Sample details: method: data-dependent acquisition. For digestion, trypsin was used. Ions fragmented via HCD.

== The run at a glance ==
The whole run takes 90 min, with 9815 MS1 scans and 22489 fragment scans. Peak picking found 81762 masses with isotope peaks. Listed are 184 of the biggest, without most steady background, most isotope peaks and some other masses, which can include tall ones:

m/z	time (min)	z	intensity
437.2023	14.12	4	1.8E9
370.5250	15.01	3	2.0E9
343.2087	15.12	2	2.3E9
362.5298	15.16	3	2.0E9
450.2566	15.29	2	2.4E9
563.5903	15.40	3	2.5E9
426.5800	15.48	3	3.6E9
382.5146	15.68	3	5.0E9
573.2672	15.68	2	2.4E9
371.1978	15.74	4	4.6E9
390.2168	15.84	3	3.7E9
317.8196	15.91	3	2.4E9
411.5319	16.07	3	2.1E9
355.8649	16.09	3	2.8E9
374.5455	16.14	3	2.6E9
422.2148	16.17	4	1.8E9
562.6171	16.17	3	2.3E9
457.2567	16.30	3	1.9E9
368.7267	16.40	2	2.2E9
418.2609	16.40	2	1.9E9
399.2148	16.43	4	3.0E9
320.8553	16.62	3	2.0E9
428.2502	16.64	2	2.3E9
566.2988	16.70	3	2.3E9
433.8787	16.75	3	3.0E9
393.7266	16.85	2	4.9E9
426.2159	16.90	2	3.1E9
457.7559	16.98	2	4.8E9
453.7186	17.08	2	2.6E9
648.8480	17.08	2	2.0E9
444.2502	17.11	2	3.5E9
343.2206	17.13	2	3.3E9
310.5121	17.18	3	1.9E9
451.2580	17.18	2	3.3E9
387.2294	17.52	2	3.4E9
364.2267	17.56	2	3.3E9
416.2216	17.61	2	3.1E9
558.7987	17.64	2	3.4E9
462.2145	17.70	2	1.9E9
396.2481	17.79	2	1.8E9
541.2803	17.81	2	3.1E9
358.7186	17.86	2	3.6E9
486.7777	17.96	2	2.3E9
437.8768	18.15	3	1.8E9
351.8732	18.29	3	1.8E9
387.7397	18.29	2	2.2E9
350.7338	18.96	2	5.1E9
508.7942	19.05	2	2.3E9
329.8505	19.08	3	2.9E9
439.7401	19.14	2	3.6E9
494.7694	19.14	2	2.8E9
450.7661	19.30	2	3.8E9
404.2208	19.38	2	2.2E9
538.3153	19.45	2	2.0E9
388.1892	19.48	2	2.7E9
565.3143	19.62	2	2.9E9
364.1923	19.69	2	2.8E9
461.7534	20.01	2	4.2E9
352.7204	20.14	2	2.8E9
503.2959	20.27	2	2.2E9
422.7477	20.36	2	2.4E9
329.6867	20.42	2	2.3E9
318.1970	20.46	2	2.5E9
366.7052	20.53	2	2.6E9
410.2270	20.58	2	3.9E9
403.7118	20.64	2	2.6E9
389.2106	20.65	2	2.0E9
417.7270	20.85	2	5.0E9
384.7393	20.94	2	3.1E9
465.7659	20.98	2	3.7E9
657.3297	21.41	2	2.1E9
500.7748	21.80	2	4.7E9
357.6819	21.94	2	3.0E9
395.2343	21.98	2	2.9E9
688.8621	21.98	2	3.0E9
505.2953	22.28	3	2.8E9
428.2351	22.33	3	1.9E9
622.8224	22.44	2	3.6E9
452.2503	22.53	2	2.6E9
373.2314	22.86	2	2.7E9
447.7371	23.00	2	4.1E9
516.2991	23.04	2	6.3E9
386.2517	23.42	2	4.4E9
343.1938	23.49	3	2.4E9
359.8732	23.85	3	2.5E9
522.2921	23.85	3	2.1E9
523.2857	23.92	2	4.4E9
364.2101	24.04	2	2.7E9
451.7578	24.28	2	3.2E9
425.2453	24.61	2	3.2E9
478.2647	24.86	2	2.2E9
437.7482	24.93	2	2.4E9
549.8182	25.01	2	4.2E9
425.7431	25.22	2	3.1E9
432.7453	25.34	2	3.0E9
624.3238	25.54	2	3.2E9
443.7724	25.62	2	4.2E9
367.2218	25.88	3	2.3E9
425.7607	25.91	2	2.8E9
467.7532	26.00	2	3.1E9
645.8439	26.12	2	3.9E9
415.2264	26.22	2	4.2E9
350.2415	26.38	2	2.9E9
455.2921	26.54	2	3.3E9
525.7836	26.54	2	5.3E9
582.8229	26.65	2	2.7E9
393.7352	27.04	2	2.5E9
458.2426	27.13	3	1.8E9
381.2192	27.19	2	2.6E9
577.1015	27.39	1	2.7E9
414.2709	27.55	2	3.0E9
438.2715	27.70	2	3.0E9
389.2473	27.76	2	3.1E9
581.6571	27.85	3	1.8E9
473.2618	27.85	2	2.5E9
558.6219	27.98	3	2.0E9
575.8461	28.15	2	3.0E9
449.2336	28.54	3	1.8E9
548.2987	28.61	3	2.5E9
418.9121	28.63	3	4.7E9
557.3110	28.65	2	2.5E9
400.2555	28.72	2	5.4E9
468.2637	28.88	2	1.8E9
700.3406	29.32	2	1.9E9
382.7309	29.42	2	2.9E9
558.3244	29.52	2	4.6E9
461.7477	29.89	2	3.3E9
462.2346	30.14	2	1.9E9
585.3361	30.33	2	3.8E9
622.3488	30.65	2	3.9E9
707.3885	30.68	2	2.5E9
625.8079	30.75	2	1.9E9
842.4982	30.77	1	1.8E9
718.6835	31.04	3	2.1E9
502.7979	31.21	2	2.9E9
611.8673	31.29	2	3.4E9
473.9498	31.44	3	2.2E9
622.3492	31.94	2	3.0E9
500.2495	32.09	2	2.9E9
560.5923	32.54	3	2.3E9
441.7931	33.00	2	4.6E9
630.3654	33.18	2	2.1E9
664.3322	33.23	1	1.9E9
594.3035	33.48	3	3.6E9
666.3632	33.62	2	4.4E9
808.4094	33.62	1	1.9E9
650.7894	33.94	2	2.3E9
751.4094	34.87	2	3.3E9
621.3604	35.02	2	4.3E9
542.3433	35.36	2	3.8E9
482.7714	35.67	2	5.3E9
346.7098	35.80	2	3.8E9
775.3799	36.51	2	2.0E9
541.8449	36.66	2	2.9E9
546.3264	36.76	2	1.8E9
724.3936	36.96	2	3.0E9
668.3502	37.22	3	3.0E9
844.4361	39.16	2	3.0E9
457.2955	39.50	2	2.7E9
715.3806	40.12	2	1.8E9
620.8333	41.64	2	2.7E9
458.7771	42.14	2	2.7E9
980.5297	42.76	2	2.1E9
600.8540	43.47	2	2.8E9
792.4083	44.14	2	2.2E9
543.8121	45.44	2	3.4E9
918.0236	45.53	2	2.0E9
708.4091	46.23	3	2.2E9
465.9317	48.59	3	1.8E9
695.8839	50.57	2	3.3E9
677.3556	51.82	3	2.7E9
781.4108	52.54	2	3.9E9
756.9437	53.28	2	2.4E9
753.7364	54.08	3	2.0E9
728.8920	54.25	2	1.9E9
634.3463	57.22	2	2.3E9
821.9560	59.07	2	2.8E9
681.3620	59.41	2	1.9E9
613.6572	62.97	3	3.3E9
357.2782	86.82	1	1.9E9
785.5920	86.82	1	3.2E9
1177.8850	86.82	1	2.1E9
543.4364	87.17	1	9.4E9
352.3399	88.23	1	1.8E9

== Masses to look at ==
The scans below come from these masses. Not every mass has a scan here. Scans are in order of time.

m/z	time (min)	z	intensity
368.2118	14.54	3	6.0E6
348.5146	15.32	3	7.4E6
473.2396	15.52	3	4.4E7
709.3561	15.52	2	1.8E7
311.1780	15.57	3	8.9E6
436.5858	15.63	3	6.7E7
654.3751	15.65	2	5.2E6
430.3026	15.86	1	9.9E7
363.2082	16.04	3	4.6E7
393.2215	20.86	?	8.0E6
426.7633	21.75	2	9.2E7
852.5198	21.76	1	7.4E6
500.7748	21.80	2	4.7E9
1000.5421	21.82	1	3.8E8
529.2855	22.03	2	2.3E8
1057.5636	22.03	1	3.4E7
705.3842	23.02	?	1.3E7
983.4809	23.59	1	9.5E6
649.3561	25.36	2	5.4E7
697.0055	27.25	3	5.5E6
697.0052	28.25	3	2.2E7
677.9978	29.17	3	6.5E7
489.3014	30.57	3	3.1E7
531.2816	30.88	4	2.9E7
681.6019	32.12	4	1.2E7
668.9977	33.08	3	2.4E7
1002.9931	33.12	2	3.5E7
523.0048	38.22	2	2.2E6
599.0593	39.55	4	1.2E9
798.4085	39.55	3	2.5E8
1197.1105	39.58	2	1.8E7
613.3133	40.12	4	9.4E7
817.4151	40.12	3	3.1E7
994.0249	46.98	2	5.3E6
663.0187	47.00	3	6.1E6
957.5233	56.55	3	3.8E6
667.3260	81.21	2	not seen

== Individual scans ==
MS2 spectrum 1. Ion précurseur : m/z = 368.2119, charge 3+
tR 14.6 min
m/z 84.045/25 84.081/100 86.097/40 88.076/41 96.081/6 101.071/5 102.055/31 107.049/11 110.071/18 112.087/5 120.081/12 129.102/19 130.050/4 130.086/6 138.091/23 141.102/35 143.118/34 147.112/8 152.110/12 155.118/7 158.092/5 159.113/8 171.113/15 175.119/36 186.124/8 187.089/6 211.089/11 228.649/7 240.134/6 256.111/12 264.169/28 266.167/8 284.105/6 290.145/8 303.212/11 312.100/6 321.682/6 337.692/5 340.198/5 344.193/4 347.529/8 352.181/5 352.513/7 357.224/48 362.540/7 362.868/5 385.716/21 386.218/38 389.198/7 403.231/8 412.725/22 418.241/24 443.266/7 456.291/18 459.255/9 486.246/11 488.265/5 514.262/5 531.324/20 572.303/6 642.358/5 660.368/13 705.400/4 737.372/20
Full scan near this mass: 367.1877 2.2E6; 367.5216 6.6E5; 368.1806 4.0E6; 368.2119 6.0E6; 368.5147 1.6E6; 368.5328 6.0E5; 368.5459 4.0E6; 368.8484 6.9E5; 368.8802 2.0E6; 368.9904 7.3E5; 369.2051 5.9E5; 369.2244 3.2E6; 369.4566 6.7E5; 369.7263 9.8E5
Ranked matches: {"K(+57.02)ASVEIDRK": 0.70, "(+57.02)-KASVEIDRK": 0.20}
Annotated peaks (best match): {"Imm-K-NH3": 84.081, "Imm-L/I": 86.097, "Imm-E": 102.055, "Imm-E-H2O": 84.045, "y3": 418.241, "y4": 531.324, "y1-H2O": 129.102, "y5": 660.368, "b2-H2O^2": 120.081, "y2^2": 152.110, "y2": 303.212, "y8^2": 459.255, "y4^2": 266.167, "y1": 147.112, "parent-NH3^3": 362.540, "b4": 443.266, "y5-H2O^2": 321.682, "y1-NH3": 130.086, "b2-NH3": 240.134, "b5": 572.303, "y5-H2O": 642.358, "int. EIDR": 514.262, "Imm-R-NH3": 112.087, "b3": 344.193}

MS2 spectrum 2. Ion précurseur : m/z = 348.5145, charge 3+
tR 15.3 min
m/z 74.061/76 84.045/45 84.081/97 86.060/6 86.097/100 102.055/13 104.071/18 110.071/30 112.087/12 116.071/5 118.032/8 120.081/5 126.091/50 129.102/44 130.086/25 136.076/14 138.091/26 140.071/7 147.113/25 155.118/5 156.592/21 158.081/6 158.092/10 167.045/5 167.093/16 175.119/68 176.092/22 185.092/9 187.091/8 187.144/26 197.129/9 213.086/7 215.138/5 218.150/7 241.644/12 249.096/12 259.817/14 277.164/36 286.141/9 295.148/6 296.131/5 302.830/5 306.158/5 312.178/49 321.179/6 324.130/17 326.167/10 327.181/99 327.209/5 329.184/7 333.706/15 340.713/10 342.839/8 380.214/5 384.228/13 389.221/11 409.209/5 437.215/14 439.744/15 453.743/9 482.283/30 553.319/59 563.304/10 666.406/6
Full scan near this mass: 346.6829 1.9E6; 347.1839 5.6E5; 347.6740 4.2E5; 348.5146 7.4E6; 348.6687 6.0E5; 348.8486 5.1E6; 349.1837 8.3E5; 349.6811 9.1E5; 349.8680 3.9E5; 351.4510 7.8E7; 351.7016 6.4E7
Ranked matches: {"M(+15.99)ETIAK(+42.01)HR": 0.90}
Annotated peaks: {"Imm-L/I": 86.097, "parent-CH4SO^3": 327.181, "Imm-T": 74.061, "y1": 175.119, "y4": 553.319, "Imm-K(ac)-NH3": 126.091, "y2": 312.178, "Imm-E-H2O": 84.045, "y4^2": 277.164, "y3": 482.283, "Imm-H": 110.071, "y2^2": 156.592, "y7-H2O^2": 439.744, "y5^2": 333.706, "Imm-E": 102.055, "y6^2": 384.228, "Imm-R-NH3": 112.087, "y3^2": 241.644, "y1-NH3": 158.092, "parent-NH3^3": 342.839, "b2-CH4SO": 213.086, "y5": 666.406, "y2-NH3": 295.148}

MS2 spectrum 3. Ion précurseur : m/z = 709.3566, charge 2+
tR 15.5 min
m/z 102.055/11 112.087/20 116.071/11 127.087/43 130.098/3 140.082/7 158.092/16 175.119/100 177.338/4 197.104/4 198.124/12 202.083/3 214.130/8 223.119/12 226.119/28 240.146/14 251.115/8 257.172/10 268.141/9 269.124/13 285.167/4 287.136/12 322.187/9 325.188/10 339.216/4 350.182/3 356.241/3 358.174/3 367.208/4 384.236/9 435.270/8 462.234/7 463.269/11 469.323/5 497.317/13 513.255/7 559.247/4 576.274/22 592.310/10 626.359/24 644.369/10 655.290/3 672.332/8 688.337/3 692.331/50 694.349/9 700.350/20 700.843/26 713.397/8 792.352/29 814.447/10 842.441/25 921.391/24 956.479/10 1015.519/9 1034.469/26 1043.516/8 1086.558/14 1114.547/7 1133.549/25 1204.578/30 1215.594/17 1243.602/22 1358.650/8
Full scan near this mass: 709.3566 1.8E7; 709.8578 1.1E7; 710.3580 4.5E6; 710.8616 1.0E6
Ranked matches: {"(+57.02)-RAVIESENSAER": 0.85}
Annotated peaks: {"y1": 175.119, "y11": 1204.578, "y7": 792.352, "y9": 1034.469, "parent-NH3^2": 700.843, "y10": 1133.549, "b7": 842.441, "y8": 921.391, "b5": 626.359, "b11": 1243.602, "y5": 576.274, "parent-H2O^2": 700.350, "Imm-R-NH3": 112.087, "a11": 1215.594, "y1-NH3": 158.092, "a10": 1086.558, "b4": 497.317, "y2-NH3": 287.136, "Imm-E": 102.055, "b8": 956.479, "a2": 257.172, "a7": 814.447, "a9": 1015.519, "b3": 384.236, "b2-NH3": 268.141, "b9": 1043.516, "b6": 713.397, "b1": 214.130, "b9-H2O^2": 513.255, "y4": 462.234, "b10": 1114.547, "a4": 469.323, "b3-NH3": 367.208, "b2": 285.167, "y5-NH3": 559.247, "y3-NH3": 358.174, "a3": 356.241, "int. NS": 202.083}

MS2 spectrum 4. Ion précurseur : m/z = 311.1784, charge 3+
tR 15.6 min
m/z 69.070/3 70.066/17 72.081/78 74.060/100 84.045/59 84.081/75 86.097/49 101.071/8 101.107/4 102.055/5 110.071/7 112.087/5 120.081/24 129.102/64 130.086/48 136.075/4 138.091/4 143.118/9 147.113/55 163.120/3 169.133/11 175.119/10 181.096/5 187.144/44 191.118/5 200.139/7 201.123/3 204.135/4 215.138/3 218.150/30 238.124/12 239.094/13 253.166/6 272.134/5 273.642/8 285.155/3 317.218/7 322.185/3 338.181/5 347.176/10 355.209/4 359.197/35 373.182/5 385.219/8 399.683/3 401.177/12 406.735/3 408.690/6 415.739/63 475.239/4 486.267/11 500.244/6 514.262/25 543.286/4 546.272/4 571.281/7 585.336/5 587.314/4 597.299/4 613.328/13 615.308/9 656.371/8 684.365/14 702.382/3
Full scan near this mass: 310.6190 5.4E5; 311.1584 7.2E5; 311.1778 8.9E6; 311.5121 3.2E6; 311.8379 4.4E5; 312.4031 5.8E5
Ranked matches: {"TLRDEVAK": 0.99}
Annotated peaks: {"y1^2": 74.060, "Imm-V": 72.081, "Imm-K-NH3": 84.081, "y1-H2O": 129.102, "y7^2": 415.739, "Imm-E-H2O": 84.045, "y1": 147.113, "Imm-L/I": 86.097, "y1-NH3": 130.086, "a2": 187.144, "y6^2": 359.197, "y2": 218.150, "int. LRDE": 514.262, "int. RDE": 401.177, "b4": 486.267, "b5": 615.308, "int. LRD": 385.219, "y2-H2O": 200.139, "y3": 317.218, "int. RDEV": 500.244, "Imm-E": 102.055, "int. RD": 272.134, "Imm-R-NH3": 112.087, "Imm-K": 101.107, "a5": 587.314, "b5-H2O": 597.299, "y2-NH3": 201.123, "y7-H2O^2": 406.735, "b2": 215.138}

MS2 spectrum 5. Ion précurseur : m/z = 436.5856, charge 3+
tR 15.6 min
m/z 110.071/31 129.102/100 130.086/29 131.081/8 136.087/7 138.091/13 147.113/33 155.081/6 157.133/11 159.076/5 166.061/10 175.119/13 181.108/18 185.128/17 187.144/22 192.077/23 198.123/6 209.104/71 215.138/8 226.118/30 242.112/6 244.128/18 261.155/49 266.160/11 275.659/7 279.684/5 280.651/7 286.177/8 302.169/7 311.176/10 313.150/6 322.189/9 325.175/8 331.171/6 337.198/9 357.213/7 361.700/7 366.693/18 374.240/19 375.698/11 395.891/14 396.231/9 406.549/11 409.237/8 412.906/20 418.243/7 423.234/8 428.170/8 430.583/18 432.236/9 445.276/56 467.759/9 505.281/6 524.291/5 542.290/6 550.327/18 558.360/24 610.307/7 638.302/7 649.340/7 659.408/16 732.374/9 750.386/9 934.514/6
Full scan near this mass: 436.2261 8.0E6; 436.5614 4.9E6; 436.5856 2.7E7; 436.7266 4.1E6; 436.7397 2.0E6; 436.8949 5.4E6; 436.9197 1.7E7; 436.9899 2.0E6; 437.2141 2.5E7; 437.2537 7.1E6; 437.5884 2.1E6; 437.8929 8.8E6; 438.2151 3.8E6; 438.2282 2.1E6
Ranked matches: {"AHKPGSATIALNK": 0.99}
Annotated peaks: {"y1-H2O": 129.102, "b2": 209.104, "y4": 445.276, "y2": 261.155, "y1": 147.113, "Imm-H": 110.071, "y1-NH3": 130.086, "y5": 558.360, "int. TI-CO": 187.144, "y12^3": 412.906, "y3": 374.240, "a2": 181.108, "b8-H2O^2": 366.693, "y2-NH3": 244.128, "parent-H2O^3": 430.583, "y11^2": 550.327, "int. IA": 185.128, "y6": 659.408, "b8^2": 375.698, "int. IA-CO": 157.133, "int. HK": 266.160, "b3": 337.198, "b8-H2O": 732.374, "b8": 750.386, "b9^2": 432.236, "b10^2": 467.759, "b7^2": 325.175, "b9-H2O^2": 423.234, "int. ATI": 286.177, "y2^2": 131.081, "y8^2": 409.237, "int. TI": 215.138, "y3-NH3": 357.213, "b6-H2O^2": 280.651, "b7": 649.340, "b10": 934.514, "int. PGS": 242.112, "int. PGSA": 313.150, "int. PG": 155.081, "int. SA": 159.076, "y5^2": 279.684}

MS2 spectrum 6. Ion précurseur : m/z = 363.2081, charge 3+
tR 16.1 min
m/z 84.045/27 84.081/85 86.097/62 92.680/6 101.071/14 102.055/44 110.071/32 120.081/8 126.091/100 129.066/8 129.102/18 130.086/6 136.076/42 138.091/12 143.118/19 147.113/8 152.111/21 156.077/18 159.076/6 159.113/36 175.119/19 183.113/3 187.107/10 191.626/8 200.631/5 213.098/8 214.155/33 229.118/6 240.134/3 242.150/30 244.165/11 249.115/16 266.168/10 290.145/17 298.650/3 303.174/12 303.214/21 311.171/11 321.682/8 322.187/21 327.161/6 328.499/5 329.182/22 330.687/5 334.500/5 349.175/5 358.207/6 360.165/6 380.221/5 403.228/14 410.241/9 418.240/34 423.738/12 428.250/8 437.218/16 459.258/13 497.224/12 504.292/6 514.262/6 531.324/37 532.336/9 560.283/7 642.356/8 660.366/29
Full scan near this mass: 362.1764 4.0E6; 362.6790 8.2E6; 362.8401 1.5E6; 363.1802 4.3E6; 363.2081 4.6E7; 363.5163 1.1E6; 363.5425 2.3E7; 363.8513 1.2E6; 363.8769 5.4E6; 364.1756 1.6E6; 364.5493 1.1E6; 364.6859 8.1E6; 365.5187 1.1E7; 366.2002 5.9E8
Ranked matches: {"K(+42.01)ASVEIDRK": 0.90}
Annotated peaks: {"Imm-K(ac)-NH3": 126.091, "Imm-K-NH3": 84.081, "Imm-L/I": 86.097, "Imm-E": 102.055, "y4": 531.324, "y3": 418.240, "a2": 214.155, "b2": 242.150, "y5": 660.366, "Imm-E-H2O": 84.045, "b3": 329.182, "y2": 303.214, "y2^2": 152.111, "a1": 143.118, "y1-H2O": 129.102, "y8^2": 459.258, "y7^2": 423.738, "b3-H2O": 311.171, "y4^2": 266.168, "b4-H2O": 410.241, "y1": 147.113, "y5-H2O": 642.356, "y5-H2O^2": 321.682, "b4": 428.250, "y1-NH3": 130.086, "int. EIDR": 514.262, "y6^2": 380.221, "y5^2": 330.687}

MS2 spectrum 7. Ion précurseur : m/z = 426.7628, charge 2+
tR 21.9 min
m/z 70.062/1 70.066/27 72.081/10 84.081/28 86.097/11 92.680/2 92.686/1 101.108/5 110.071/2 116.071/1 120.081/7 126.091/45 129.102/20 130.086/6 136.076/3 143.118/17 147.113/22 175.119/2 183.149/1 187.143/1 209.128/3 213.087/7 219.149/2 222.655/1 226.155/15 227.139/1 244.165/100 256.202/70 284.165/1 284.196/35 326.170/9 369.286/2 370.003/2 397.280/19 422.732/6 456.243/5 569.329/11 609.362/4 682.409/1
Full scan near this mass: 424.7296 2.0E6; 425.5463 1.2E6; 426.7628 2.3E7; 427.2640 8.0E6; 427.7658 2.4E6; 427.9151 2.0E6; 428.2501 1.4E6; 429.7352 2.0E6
Ranked matches: {"K(+42.01)ILPDPK": 0.90}
Annotated peaks: {"y2": 244.165, "a2": 256.202, "Imm-K(ac)-NH3": 126.091, "b2": 284.196, "Imm-K-NH3": 84.081, "Imm-P": 70.066, "y1": 147.113, "y1-H2O": 129.102, "b3": 397.280, "a1": 143.118, "y2-H2O": 226.155, "Imm-L/I": 86.097, "y5": 569.329, "int. LPD": 326.170, "int. PD": 213.087, "y1-NH3": 130.086, "Imm-K": 101.108, "y4": 456.243, "b5": 609.362, "a3": 369.286, "y2-NH3": 227.139, "y6": 682.409}

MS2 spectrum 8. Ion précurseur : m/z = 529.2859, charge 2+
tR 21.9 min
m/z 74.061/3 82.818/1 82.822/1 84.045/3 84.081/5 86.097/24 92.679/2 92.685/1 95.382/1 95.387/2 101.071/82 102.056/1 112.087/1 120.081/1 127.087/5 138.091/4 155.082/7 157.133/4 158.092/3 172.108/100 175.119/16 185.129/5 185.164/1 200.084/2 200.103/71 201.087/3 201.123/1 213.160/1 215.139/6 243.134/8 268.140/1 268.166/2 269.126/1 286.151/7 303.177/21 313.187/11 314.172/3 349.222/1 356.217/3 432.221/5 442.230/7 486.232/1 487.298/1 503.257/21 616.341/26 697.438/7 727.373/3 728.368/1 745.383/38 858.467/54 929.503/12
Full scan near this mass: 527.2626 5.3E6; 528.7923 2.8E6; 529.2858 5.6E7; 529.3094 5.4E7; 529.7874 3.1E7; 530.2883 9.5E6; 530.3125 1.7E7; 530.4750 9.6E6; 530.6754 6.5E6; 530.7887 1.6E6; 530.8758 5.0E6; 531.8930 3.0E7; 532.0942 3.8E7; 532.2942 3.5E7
Ranked matches: {"(+57.02)-AALELAEQR": 0.85}
Annotated peaks: {"a2": 172.108, "a1": 101.071, "b2": 200.103, "y7": 858.467, "y6": 745.383, "y5": 616.341, "Imm-L/I": 86.097, "y4": 503.257, "y2": 303.177, "y1": 175.119, "y8": 929.503, "b3": 313.187, "int. LE": 243.134, "b4": 442.230, "y2-NH3": 286.151, "int. LE-CO": 215.139, "y3": 432.221, "int. AL": 185.129, "int. AL-CO": 157.133, "int. ALE": 314.172, "y6-H2O": 727.373, "int. LEL": 356.217, "Imm-E-H2O": 84.045, "y1-NH3": 158.092, "int. AE": 201.087, "Imm-R-NH3": 112.087, "Imm-E": 102.056, "y4-NH3": 486.232}

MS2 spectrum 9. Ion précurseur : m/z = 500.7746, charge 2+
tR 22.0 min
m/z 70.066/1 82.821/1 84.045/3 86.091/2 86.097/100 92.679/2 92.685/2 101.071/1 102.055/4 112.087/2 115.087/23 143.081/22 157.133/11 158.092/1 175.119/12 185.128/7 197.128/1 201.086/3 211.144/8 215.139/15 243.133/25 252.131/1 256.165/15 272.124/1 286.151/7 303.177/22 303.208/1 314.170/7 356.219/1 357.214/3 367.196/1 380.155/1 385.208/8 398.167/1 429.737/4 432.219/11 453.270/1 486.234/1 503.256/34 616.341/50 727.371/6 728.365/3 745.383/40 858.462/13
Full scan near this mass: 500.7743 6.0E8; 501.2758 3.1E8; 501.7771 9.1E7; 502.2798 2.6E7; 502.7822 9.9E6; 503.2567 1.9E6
Relative to scan 8, this peptide measures about 57.02 Da lighter. The peaks in common include scan 8's y1, y2, y3, y4, y5, y6 and y7. Moved by the same mass: scan 8's b2 to 143.081, b3 to 256.165, b4 to 385.208.
Ranked matches: {"AALELAEQR": 0.99}
Annotated peaks: {"Imm-L/I": 86.097, "y5": 616.341, "y6": 745.383, "y4": 503.256, "int. LE": 243.133, "a2": 115.087, "y2": 303.177, "b2": 143.081, "int. LE-CO": 215.139, "b3": 256.165, "y7": 858.462, "y1": 175.119, "y3": 432.219, "int. AL-CO": 157.133, "b4": 385.208, "int. AL": 185.128, "y2-NH3": 286.151, "int. ALE": 314.170, "y6-H2O": 727.371, "Imm-E": 102.055, "y7^2": 429.737, "int. AE": 201.086, "a4": 357.214, "Imm-E-H2O": 84.045, "Imm-R-NH3": 112.087, "y4-NH3": 486.234, "y1-NH3": 158.092, "int. LEL": 356.219, "Imm-Q": 101.071, "y4^2": 252.131, "b4-H2O": 367.196}

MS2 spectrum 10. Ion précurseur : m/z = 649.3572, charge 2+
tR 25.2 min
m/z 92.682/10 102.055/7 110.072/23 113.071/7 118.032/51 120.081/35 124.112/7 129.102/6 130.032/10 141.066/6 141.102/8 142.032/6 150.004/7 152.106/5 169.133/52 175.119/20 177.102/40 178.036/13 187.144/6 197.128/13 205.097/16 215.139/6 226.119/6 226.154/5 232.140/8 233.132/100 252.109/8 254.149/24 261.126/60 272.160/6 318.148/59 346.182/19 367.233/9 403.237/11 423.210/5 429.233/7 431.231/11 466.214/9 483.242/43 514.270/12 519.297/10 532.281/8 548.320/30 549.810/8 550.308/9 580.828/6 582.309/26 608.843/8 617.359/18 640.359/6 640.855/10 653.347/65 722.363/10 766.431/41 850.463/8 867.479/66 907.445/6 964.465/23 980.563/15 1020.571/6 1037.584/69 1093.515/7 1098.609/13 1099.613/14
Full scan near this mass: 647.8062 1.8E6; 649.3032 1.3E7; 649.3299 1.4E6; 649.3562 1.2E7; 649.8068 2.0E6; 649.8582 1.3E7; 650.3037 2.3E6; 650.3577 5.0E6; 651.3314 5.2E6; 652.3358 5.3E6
Ranked matches: {"M(+15.99)IGLTIAVHNGR": 0.99}
Annotated peaks: {"a2": 233.132, "y10": 1037.584, "y8": 867.479, "y6": 653.347, "b2": 261.126, "b3": 318.148, "y4": 483.242, "y7": 766.431, "y5": 582.309, "b3-CH4SO": 254.149, "Imm-H": 110.072, "y1": 175.119, "y3": 346.182, "parent-CH4SO^2": 617.359, "y9": 980.563, "b2-CH4SO": 197.128, "b5-H2O": 514.270, "a4": 403.237, "b4": 431.231, "y10^2": 519.297, "y4-NH3": 466.214, "b4-CH4SO": 367.233, "int. HN": 252.109, "y2": 232.140, "b5": 532.281, "int. LT": 215.139, "int. LT-CO": 187.144, "int. GLT": 272.160}

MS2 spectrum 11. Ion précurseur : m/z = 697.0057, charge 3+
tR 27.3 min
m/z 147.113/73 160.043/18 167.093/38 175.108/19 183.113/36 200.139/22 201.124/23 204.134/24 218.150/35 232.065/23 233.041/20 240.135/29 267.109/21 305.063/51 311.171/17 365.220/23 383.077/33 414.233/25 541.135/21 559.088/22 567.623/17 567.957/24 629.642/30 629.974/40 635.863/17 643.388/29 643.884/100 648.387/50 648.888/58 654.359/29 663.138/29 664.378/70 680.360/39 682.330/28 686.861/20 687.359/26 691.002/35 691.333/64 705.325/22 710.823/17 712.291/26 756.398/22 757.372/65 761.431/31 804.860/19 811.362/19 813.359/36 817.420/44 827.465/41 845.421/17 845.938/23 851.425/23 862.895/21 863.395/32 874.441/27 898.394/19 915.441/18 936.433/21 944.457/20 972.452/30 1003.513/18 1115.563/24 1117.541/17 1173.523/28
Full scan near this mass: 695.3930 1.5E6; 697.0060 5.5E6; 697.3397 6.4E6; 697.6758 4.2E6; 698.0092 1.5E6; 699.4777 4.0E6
Ranked matches: {"(+57.02)-TTGEHEVSFQVHSEVFAK": 0.45, "TTGEH(+57.02)EVSFQVHSEVFAK": 0.15, "TTGE(+57.02)HEVSFQVHSEVFAK": 0.05, "TTGEHE(+57.02)VSFQVHSEVFAK": 0.05}
Annotated peaks (best match): {"y1": 147.113, "parent-NH3^3": 691.333, "y7": 817.420, "y6": 680.360, "y3^2": 183.113, "b14^2": 813.359, "parent-H2O^3": 691.002, "y2": 218.150, "b15^2+i": 863.395, "b10": 1173.523, "b6": 712.291, "y2-NH3": 201.124, "y3": 365.220, "y2-H2O": 200.139, "b12^2": 705.325, "b15^2": 862.895, "b16^2": 936.433, "b14-NH3^2": 804.860, "b7": 811.362, "b8": 898.394, "y16^2": 915.441}

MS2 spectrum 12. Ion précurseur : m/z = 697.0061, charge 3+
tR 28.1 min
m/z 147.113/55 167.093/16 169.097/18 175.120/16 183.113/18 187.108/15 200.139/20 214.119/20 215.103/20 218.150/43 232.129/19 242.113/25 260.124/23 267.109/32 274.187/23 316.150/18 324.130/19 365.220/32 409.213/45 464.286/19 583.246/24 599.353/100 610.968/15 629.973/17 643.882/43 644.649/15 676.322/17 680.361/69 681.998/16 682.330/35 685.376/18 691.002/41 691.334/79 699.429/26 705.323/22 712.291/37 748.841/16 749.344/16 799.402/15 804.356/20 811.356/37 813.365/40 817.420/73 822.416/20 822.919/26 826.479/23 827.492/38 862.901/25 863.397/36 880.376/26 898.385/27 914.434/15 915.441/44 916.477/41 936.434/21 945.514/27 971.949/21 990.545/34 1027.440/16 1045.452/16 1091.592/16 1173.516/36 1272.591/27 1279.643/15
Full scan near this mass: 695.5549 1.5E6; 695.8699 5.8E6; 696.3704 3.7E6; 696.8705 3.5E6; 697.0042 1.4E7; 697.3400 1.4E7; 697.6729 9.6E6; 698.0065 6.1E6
Ranked matches: not identified

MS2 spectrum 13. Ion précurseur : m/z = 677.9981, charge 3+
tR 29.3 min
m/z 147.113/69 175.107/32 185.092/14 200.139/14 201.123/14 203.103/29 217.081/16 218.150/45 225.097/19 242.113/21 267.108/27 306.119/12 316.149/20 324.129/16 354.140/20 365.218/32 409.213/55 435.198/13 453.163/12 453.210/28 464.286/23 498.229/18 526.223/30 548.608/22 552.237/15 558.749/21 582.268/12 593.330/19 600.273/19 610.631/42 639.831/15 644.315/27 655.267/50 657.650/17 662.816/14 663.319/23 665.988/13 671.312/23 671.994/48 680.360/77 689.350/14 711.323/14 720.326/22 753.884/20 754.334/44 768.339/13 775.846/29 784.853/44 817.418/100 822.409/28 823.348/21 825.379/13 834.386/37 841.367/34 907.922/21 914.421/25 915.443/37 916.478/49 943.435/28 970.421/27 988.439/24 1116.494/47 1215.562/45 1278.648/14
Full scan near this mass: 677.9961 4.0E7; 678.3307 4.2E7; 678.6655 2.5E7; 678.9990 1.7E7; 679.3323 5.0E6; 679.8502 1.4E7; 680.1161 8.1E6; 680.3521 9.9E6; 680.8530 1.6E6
Ranked matches: {"TTGEHEVSFQVHSEVFAK": 0.99}
Annotated peaks: {"y7": 817.418, "y6": 680.360, "y1": 147.113, "y7^2": 409.213, "b6": 655.267, "y8": 916.478, "parent-H2O^3": 671.994, "b10": 1116.494, "b11": 1215.562, "y2": 218.150, "b7": 754.334, "b14^2": 784.853, "y16^3": 610.631, "y16^2": 915.443, "b15^2": 834.386, "b8": 841.367, "y3": 365.218, "a2": 175.107, "b5": 526.223, "b2": 203.103, "b14-H2O^2": 775.846, "int. HEVS": 453.210, "b17^2": 943.435, "y14^2": 822.409, "y17^3": 644.315, "int. EH": 267.108, "b9-H2O": 970.421, "b9": 988.439, "y4": 464.286, "b13^2": 720.326, "b8-H2O": 823.348, "b3-H2O": 242.113, "b10^2": 558.749, "b16^2": 907.922, "int. HSE": 354.140, "int. EVS": 316.149, "y13^2": 753.884, "int. HS": 225.097, "y5": 593.330, "a5": 498.229, "int. SE": 217.081, "int. GEH": 324.129, "y11^2": 639.831, "b2-H2O": 185.092, "y11": 1278.648, "y2-H2O": 200.139, "y2-NH3": 201.123, "b13-H2O^2": 711.323, "b15-H2O^2": 825.379, "int. GEH-H2O": 306.119}

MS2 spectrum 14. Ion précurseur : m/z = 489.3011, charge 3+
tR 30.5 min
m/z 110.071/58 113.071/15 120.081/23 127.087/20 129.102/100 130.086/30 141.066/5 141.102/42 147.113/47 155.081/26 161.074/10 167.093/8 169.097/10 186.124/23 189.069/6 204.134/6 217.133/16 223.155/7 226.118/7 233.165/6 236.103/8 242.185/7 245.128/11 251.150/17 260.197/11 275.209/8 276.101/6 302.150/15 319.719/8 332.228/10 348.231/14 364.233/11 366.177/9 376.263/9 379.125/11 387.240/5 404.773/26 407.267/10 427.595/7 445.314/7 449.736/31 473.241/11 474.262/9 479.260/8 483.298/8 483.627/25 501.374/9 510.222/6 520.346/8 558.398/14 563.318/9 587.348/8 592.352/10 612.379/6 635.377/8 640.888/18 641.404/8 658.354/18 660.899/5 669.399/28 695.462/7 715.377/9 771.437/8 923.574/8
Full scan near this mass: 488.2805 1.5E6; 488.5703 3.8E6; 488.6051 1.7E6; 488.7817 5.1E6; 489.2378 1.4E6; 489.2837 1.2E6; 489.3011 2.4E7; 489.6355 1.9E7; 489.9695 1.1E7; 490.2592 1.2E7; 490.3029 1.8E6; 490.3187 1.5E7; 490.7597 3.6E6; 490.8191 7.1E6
Ranked matches: none found

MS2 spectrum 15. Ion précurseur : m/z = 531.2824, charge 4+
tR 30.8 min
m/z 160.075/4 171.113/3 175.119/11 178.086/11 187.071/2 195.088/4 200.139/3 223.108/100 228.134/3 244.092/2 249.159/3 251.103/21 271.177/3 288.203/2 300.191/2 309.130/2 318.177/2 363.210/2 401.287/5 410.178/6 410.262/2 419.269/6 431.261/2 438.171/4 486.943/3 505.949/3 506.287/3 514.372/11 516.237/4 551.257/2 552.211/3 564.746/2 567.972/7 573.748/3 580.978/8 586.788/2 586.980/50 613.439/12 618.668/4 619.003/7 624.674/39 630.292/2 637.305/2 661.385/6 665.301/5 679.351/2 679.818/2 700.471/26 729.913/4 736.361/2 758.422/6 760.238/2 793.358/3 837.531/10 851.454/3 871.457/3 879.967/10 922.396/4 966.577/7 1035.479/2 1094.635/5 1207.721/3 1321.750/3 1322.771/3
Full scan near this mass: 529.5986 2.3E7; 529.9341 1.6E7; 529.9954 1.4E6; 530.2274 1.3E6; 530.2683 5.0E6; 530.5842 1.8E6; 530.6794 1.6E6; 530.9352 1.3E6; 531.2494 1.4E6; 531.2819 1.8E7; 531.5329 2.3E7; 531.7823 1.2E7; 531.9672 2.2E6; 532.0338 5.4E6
Ranked matches: {"SYIGGEGHNLQEHSVILIR": 0.99}
Annotated peaks: {"a2": 223.108, "y16^3": 586.980, "y17^3": 624.674, "y6": 700.471, "b2": 251.103, "y5": 613.439, "y4": 514.372, "y1": 175.119, "y16^2": 879.967, "y7": 837.531, "y15^3": 567.972, "y8": 966.577, "y11^2": 661.385, "y13^2": 758.422, "y7^2": 419.269, "y9": 1094.635, "y3": 401.287, "int. EGHN": 438.171, "int. GH": 195.088, "y12^2": 729.913, "y11": 1321.750, "y12^3": 486.943, "y10": 1207.721, "y15^2": 851.454, "int. IG": 171.113, "y2-NH3": 271.177, "int. NL-CO": 200.139, "y13^3+i": 506.287, "y13^3": 505.949, "y16-NH3^2": 871.457, "int. NL": 228.134, "int. SVI": 300.191, "y2": 288.203, "int. GE": 187.071, "y7-H2O^2": 410.262, "int. GHN": 309.130, "int. GGE": 244.092}

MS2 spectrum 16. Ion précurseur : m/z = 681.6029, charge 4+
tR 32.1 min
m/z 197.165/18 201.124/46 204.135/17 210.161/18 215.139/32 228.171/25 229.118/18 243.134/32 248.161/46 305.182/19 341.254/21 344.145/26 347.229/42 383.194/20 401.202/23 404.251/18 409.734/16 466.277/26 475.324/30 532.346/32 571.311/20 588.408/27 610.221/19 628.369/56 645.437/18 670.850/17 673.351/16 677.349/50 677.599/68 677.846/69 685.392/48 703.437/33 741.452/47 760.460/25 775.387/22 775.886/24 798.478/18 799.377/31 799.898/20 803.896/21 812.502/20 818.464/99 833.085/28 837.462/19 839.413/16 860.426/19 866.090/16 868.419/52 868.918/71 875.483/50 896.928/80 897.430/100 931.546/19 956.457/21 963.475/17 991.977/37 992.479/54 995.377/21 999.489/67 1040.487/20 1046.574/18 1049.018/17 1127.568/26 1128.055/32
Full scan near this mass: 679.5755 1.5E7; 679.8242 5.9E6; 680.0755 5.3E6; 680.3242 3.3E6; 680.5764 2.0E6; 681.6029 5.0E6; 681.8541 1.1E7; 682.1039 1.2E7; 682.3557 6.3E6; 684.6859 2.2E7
Ranked matches: {"KVLESAIANAEH(+57.02)NDGADIDDLKVTK": 0.40, "KVLESAIANAE(+57.02)HNDGADIDDLKVTK": 0.15, "KVLESAIANAEHND(+57.02)GADIDDLKVTK": 0.15}
Annotated peaks (best match): {"b17^2+i": 897.430, "y7": 818.464, "b17^2": 896.928, "parent-NH3^4+2i": 677.846, "parent-NH3^4+i": 677.599, "b6": 628.369, "y18^2+i": 992.479, "parent-NH3^4": 677.349, "b7": 741.452, "y2": 248.161, "y3": 347.229, "y18^2": 991.977, "y6": 703.437, "y4": 475.324, "y5": 588.408, "y8^2": 466.277, "int. DID": 344.145, "b2": 228.171, "b14^2+i": 775.886, "int. LESA": 401.202, "b14^2": 775.387, "y17^2": 956.457, "b15^2": 803.896, "b3": 341.254, "y8": 931.546, "y9": 1046.574, "b2-H2O": 210.161, "y7^2": 409.734, "b16^2": 839.413}

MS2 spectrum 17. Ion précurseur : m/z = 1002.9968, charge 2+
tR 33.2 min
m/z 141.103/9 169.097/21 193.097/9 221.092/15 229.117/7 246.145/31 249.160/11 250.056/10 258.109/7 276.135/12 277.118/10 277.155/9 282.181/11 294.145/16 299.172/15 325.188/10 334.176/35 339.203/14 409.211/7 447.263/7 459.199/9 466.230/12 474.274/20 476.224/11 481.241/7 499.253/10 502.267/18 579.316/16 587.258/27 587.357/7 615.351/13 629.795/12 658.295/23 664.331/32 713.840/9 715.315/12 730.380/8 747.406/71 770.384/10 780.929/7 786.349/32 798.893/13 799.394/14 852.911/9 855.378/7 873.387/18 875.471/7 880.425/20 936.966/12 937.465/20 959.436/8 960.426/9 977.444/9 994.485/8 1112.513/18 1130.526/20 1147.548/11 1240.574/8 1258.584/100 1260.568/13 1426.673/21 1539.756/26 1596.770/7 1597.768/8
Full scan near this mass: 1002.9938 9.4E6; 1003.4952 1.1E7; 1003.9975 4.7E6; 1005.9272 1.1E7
Ranked matches: {"SFSHQAGASSK(+42.01)QPALGYLN": 0.90}
Annotated peaks: {"b12": 1258.584, "y7": 747.406, "int. LGY": 334.176, "b8": 786.349, "y2": 246.145, "b5": 587.258, "b15": 1539.756, "b6": 658.295, "int. PA": 169.097, "b14": 1426.673, "b11": 1130.526, "b18^2+i": 937.465, "b17^2": 880.425, "int. PALGY": 502.267, "b9": 873.387, "b11-H2O": 1112.513, "a3": 294.145, "y5": 579.316, "int. K(+42.01)Q": 299.172, "int. GY": 221.092, "int. PALG": 339.203, "b16^2+i": 799.394, "int. PALGYL": 615.351, "b16^2": 798.893, "b12^2": 629.795, "y4": 466.230, "b7": 715.315, "b18^2": 936.966, "int. PAL": 282.181, "int. YL-CO": 249.160, "b15^2": 770.384, "int. GY-CO": 193.097, "b14^2": 713.840, "int. YL": 277.155, "b10": 960.426, "b4": 459.199, "int. PA-CO": 141.103, "b12-H2O": 1240.574, "y7-NH3": 730.380, "parent-NH3^2": 994.485, "b16+i": 1597.768, "b9-H2O": 855.378, "y8": 875.471, "y3": 409.211, "b16": 1596.770, "int. LGYL": 447.263, "y2-NH3": 229.117}

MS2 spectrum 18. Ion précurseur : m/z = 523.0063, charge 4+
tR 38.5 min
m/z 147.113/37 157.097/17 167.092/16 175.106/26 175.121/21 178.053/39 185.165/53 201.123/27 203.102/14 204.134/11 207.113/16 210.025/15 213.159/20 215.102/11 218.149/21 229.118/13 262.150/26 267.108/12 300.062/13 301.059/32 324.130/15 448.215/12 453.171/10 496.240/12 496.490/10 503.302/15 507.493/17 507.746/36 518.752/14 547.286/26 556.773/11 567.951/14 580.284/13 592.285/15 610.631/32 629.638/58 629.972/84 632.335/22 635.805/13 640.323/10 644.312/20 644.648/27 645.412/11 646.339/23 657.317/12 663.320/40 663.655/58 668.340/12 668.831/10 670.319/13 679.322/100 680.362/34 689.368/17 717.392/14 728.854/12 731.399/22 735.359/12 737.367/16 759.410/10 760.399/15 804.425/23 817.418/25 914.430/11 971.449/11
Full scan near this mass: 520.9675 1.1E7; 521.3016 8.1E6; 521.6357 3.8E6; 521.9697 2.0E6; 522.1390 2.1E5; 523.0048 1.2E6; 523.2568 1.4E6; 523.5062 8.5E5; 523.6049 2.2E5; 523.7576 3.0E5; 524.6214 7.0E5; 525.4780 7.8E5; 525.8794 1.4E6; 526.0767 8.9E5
Ranked matches: {"TTGEH(+57.02)EVSFQVHSEVFAK": 0.15, "TTGEHE(+57.02)VSFQVHSEVFAK": 0.05, "TTGE(+57.02)HEVSFQVHSEVFAK": 0.05, "(+57.02)-TTGEHEVSFQVHSEVFAK": 0.05}
Annotated peaks (best match): {"y16^3+i": 629.972, "y17^3+i": 663.655, "y16^3": 629.638, "y17^3": 663.320, "y1": 147.113, "y6": 680.362, "y15^3": 610.631, "y2-NH3": 201.123, "a2": 175.106, "y7": 817.418, "y2": 218.149, "b2": 203.102, "parent-NH3^4": 518.752, "int. EH(+57.02)E": 453.171}

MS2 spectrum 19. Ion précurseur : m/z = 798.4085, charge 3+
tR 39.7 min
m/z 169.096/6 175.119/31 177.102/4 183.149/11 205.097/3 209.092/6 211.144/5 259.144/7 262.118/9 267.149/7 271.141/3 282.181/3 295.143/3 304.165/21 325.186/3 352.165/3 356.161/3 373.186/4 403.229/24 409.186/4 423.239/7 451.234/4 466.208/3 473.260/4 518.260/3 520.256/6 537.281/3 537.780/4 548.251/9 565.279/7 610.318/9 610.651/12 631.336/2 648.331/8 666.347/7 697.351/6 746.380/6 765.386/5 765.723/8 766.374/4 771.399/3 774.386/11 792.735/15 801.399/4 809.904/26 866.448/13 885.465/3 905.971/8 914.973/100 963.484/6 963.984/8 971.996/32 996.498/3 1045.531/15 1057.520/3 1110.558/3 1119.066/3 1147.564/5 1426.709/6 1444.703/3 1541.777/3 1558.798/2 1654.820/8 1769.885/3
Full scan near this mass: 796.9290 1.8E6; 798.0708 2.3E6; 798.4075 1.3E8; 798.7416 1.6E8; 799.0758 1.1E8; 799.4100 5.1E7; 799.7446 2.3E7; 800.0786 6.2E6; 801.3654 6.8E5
Ranked matches: {"VGFFNPIASEKEEGTRLDLDR": 0.99}
Annotated peaks: {"y16^2": 914.973, "y17^2": 971.996, "y1": 175.119, "y14^2": 809.904, "y3": 403.229, "b3": 304.165, "y18^2": 1045.531, "parent-NH3^3": 792.735, "y15^2": 866.448, "int. PI-CO": 183.149, "y13^2": 774.386, "int. FN": 262.118, "b5-NH3": 548.251, "y17-NH3^2+i": 963.984, "y16-H2O^2": 905.971, "int. FF-CO": 267.149, "y11^2": 666.347, "a4": 423.239, "b5": 565.279, "y17-NH3^2": 963.484, "y18^3": 697.351, "y19^3": 746.380, "y13-H2O^2": 765.386, "y20^2": 1147.564, "int. PI": 211.144, "y8^2": 473.260, "y9^2": 537.780, "b4": 451.234, "int. FFN": 409.186, "int. GF-CO": 177.102, "y14-NH3^2": 801.399, "int. PIA": 282.181, "int. FF": 295.143, "int. GFFN": 466.208, "int. GFF": 352.165, "int. GF": 205.097, "y9-NH3": 1057.520, "a5": 537.281, "int. NPI": 325.186, "y19-NH3^2": 1110.558, "y4": 518.260, "y19^2": 1119.066, "y5": 631.336}

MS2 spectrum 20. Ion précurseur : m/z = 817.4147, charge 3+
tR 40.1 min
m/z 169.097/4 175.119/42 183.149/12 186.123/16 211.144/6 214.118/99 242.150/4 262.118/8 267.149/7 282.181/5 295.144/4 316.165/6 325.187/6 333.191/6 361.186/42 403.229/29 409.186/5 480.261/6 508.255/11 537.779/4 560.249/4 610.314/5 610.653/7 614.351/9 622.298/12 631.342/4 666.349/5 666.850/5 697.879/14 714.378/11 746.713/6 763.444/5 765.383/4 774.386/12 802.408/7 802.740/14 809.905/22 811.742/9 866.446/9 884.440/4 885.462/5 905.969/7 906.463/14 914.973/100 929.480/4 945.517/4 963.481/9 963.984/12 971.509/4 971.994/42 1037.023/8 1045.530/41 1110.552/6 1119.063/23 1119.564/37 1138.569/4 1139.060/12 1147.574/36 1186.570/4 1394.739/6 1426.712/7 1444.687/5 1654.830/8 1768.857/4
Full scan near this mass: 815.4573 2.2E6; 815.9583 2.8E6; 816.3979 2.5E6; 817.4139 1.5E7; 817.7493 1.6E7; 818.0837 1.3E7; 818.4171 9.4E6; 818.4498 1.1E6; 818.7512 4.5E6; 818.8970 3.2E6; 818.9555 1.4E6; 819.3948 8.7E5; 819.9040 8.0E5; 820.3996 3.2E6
Compared with scan 19, the neutral mass is about 57.02 Da heavier. Recurring here: scan 19's y13^2, y14^2, y15^2, y16^2, y17^2, y18^2, y19^2 and y20^2. Shifted by that mass: scan 19's b3 to 361.186, b4 to 508.255, b5 to 622.298.
Ranked matches: {"(+57.02)-VGFFNPIASEKEEGTRLDLDR": 0.85}
Annotated peaks: {"y16^2": 914.973, "b2": 214.118, "y17^2": 971.994, "b3": 361.186, "y1": 175.119, "y18^2": 1045.530, "y19^2+i": 1119.564, "y20^2": 1147.574, "y3": 403.229, "y19^2": 1119.063, "y14^2": 809.905, "a2": 186.123, "y16-NH3^2": 906.463, "y20-NH3^2": 1139.060, "y17-NH3^2+i": 963.984, "b5": 622.298, "int. PI-CO": 183.149, "y13^2": 774.386, "b4": 508.255, "y17-NH3^2": 963.481, "y15^2": 866.446, "parent-NH3^3": 811.742, "int. FN": 262.118, "y18-NH3^2": 1037.023, "y16-H2O^2": 905.969, "int. FF-CO": 267.149, "a3": 333.191, "a4": 480.261, "int. NPI": 325.187, "int. PI": 211.144, "y19-NH3^2": 1110.552, "int. FFN": 409.186, "y11^2+i": 666.850, "y11^2": 666.349, "b8-H2O": 885.462, "int. PIA": 282.181, "y5": 631.342, "int. FF": 295.144, "y9^2": 537.779, "b20^2": 1138.569, "y13-H2O^2": 765.383, "y10-NH3": 1186.570, "y8": 945.517}

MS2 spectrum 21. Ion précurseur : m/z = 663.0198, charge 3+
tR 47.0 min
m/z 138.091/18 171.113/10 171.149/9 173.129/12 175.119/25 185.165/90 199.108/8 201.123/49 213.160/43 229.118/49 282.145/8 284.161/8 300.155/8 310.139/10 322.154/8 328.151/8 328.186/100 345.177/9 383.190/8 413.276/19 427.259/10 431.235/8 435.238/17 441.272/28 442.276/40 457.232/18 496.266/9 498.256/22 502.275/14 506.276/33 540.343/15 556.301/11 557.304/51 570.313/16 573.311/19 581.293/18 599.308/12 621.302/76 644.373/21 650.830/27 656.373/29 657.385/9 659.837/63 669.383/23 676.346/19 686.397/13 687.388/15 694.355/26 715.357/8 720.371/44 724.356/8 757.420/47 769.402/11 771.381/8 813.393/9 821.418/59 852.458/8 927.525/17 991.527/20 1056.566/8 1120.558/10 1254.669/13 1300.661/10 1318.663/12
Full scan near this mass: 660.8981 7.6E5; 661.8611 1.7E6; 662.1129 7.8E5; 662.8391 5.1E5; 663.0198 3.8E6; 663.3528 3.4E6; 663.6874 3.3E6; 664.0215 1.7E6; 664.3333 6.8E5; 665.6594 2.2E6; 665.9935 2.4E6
Ranked matches: {"LVDIVEPTEK(+42.01)TVDALM(+15.99)R": 0.90}
Annotated peaks: {"b3": 328.186, "a2": 185.165, "y5": 621.302, "y11^2": 659.837, "y7": 821.418, "y5-CH4SO": 557.304, "int. TV": 201.123, "int. DI": 229.118, "y7-CH4SO": 757.420, "y6": 720.371, "b2": 213.160, "y4-CH4SO": 442.276, "y4": 506.276, "y6-CH4SO": 656.373, "b4": 441.272, "y11-H2O^2": 650.830, "y1": 175.119, "b6": 669.383, "int. PTEK(+42.01)": 498.256, "y8": 991.527, "a4": 413.276, "int. DIVE": 457.232, "y8-CH4SO": 927.525, "y3": 435.238, "b5": 540.343, "y11-CH4SO": 1254.669, "y11": 1318.663, "int. TV-CO": 173.129, "y9": 1120.558, "y11-H2O": 1300.661, "int. EPT-H2O": 310.139, "int. PT-CO": 171.113, "y8^2": 496.266, "y2": 322.154, "y9-CH4SO": 1056.566, "int. PT": 199.108, "y12^2": 724.356, "int. EK(+42.01)": 300.155, "int. EK(+42.01)-H2O": 282.145, "int. EPT": 328.151, "y12-H2O^2": 715.357}

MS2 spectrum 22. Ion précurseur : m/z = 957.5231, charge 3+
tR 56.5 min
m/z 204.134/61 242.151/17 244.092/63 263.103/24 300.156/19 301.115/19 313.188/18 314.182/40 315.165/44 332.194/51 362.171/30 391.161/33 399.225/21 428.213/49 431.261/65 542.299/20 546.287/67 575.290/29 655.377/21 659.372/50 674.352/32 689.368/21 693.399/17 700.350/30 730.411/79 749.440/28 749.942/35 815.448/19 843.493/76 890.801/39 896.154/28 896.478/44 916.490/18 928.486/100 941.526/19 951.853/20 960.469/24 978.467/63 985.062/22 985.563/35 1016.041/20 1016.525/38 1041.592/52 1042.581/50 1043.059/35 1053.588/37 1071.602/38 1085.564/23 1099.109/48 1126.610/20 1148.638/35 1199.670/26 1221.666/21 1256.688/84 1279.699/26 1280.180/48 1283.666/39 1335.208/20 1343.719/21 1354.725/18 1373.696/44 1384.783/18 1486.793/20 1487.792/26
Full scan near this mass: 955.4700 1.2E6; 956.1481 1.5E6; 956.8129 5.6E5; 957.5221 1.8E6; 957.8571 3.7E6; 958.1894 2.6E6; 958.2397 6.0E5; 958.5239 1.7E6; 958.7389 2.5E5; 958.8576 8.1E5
Ranked matches: {"ALQDFVIDKIDDLKGQDIIALDVQGK": 0.99}
Annotated peaks: {"y12": 1256.688, "y7": 730.411, "y8": 843.493, "y5": 546.287, "y4": 431.261, "int. QD": 244.092, "y2": 204.134, "y3": 332.194, "y19^2": 1042.581, "y6": 659.372, "b4": 428.213, "y20^2": 1099.109, "b12": 1373.696, "y3-NH3": 315.165, "y3-H2O": 314.182, "y10": 1071.602, "y10-H2O": 1053.588, "y21^2": 1148.638, "y14^2+i": 749.942, "y18^2+i": 985.563, "int. QDF": 391.161, "b6": 674.352, "int. DFV": 362.171, "b5": 575.290, "y24^3": 896.154, "y14^2": 749.440, "b13+i": 1487.792, "y11": 1199.670, "y23^2": 1279.699, "int. DF": 263.103, "y18^2": 985.062, "int. ALDV": 399.225, "y24^2": 1343.719, "y24-NH3^2": 1335.208, "parent-NH3^3": 951.853, "b10-NH3": 1126.610, "b13": 1486.793, "int. ALD": 300.156, "int. GQD": 301.115, "y13": 1384.783, "b3": 313.188, "int. LQ": 242.151}

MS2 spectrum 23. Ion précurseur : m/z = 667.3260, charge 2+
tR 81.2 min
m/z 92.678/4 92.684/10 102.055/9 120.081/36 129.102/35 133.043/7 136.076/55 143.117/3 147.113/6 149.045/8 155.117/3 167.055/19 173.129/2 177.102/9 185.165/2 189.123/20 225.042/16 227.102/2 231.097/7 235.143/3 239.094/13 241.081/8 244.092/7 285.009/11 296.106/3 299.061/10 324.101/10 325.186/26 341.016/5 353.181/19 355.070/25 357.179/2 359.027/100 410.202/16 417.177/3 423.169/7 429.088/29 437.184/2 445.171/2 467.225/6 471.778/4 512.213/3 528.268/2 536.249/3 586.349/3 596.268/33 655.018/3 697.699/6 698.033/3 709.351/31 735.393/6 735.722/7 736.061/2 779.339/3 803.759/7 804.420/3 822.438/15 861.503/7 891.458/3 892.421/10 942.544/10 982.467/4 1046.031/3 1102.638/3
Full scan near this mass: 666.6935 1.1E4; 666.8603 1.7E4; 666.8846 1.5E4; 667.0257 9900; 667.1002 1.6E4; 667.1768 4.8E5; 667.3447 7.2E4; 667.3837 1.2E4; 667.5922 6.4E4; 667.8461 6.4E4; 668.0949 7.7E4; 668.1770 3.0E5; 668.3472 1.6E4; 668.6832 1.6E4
Ranked matches: {"(-17.03)-QAGLGGEIIC(+57.02)YVA": 0.90, "(-17.03)-QAGLGGEILC(+57.02)YVA": 0.10}
Annotated peaks (best match): {"Imm-Y": 136.076, "b7": 596.268, "b8": 709.351, "a4": 325.186, "y2": 189.123, "b4": 353.181, "b5": 410.202, "b9": 822.438, "Imm-E": 102.055, "int. GGE": 244.092, "int. C(+57.02)YV": 423.169, "Imm-C(cam)": 133.043, "b6": 467.225, "b10": 982.467, "b9-H2O": 804.420, "y4": 512.213, "int. IC(+57.02)Y": 437.184, "int. LGGE": 357.179}

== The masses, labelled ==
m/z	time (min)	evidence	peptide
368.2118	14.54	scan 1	K(+57.02)ASVEIDRK (site uncertain)
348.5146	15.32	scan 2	M(+15.99)ETIAK(+42.01)HR
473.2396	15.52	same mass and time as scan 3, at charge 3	(+57.02)-RAVIESENSAER
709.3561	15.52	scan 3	(+57.02)-RAVIESENSAER
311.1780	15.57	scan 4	TLRDEVAK
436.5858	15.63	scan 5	AHKPGSATIALNK
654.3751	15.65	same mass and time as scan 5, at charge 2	AHKPGSATIALNK
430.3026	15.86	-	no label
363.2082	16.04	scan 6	K(+42.01)ASVEIDRK
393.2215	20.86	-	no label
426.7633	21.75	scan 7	K(+42.01)ILPDPK
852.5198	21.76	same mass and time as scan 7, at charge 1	K(+42.01)ILPDPK
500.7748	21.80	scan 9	AALELAEQR
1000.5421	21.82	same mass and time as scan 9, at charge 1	AALELAEQR
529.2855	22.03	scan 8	(+57.02)-AALELAEQR
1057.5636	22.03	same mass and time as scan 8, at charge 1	(+57.02)-AALELAEQR
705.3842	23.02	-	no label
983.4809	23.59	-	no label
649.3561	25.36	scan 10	M(+15.99)IGLTIAVHNGR
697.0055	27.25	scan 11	(+57.02)-TTGEHEVSFQVHSEVFAK (only a guess)
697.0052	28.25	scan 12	no label
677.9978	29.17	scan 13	TTGEHEVSFQVHSEVFAK
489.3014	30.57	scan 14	no label
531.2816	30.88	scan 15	SYIGGEGHNLQEHSVILIR
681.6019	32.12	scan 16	KVLESAIANAEH(+57.02)NDGADIDDLKVTK (only a guess)
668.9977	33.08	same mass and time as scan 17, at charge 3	SFSHQAGASSK(+42.01)QPALGYLN
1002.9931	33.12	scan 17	SFSHQAGASSK(+42.01)QPALGYLN
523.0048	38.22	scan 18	TTGEH(+57.02)EVSFQVHSEVFAK (only a guess)
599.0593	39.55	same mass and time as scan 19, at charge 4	VGFFNPIASEKEEGTRLDLDR
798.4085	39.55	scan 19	VGFFNPIASEKEEGTRLDLDR
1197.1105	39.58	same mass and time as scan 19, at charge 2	VGFFNPIASEKEEGTRLDLDR
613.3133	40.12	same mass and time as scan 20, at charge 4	(+57.02)-VGFFNPIASEKEEGTRLDLDR
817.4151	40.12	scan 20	(+57.02)-VGFFNPIASEKEEGTRLDLDR
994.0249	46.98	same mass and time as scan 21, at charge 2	LVDIVEPTEK(+42.01)TVDALM(+15.99)R
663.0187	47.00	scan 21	LVDIVEPTEK(+42.01)TVDALM(+15.99)R
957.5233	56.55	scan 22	ALQDFVIDKIDDLKGQDIIALDVQGK
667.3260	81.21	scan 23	(-17.03)-QAGLGGEIIC(+57.02)YVA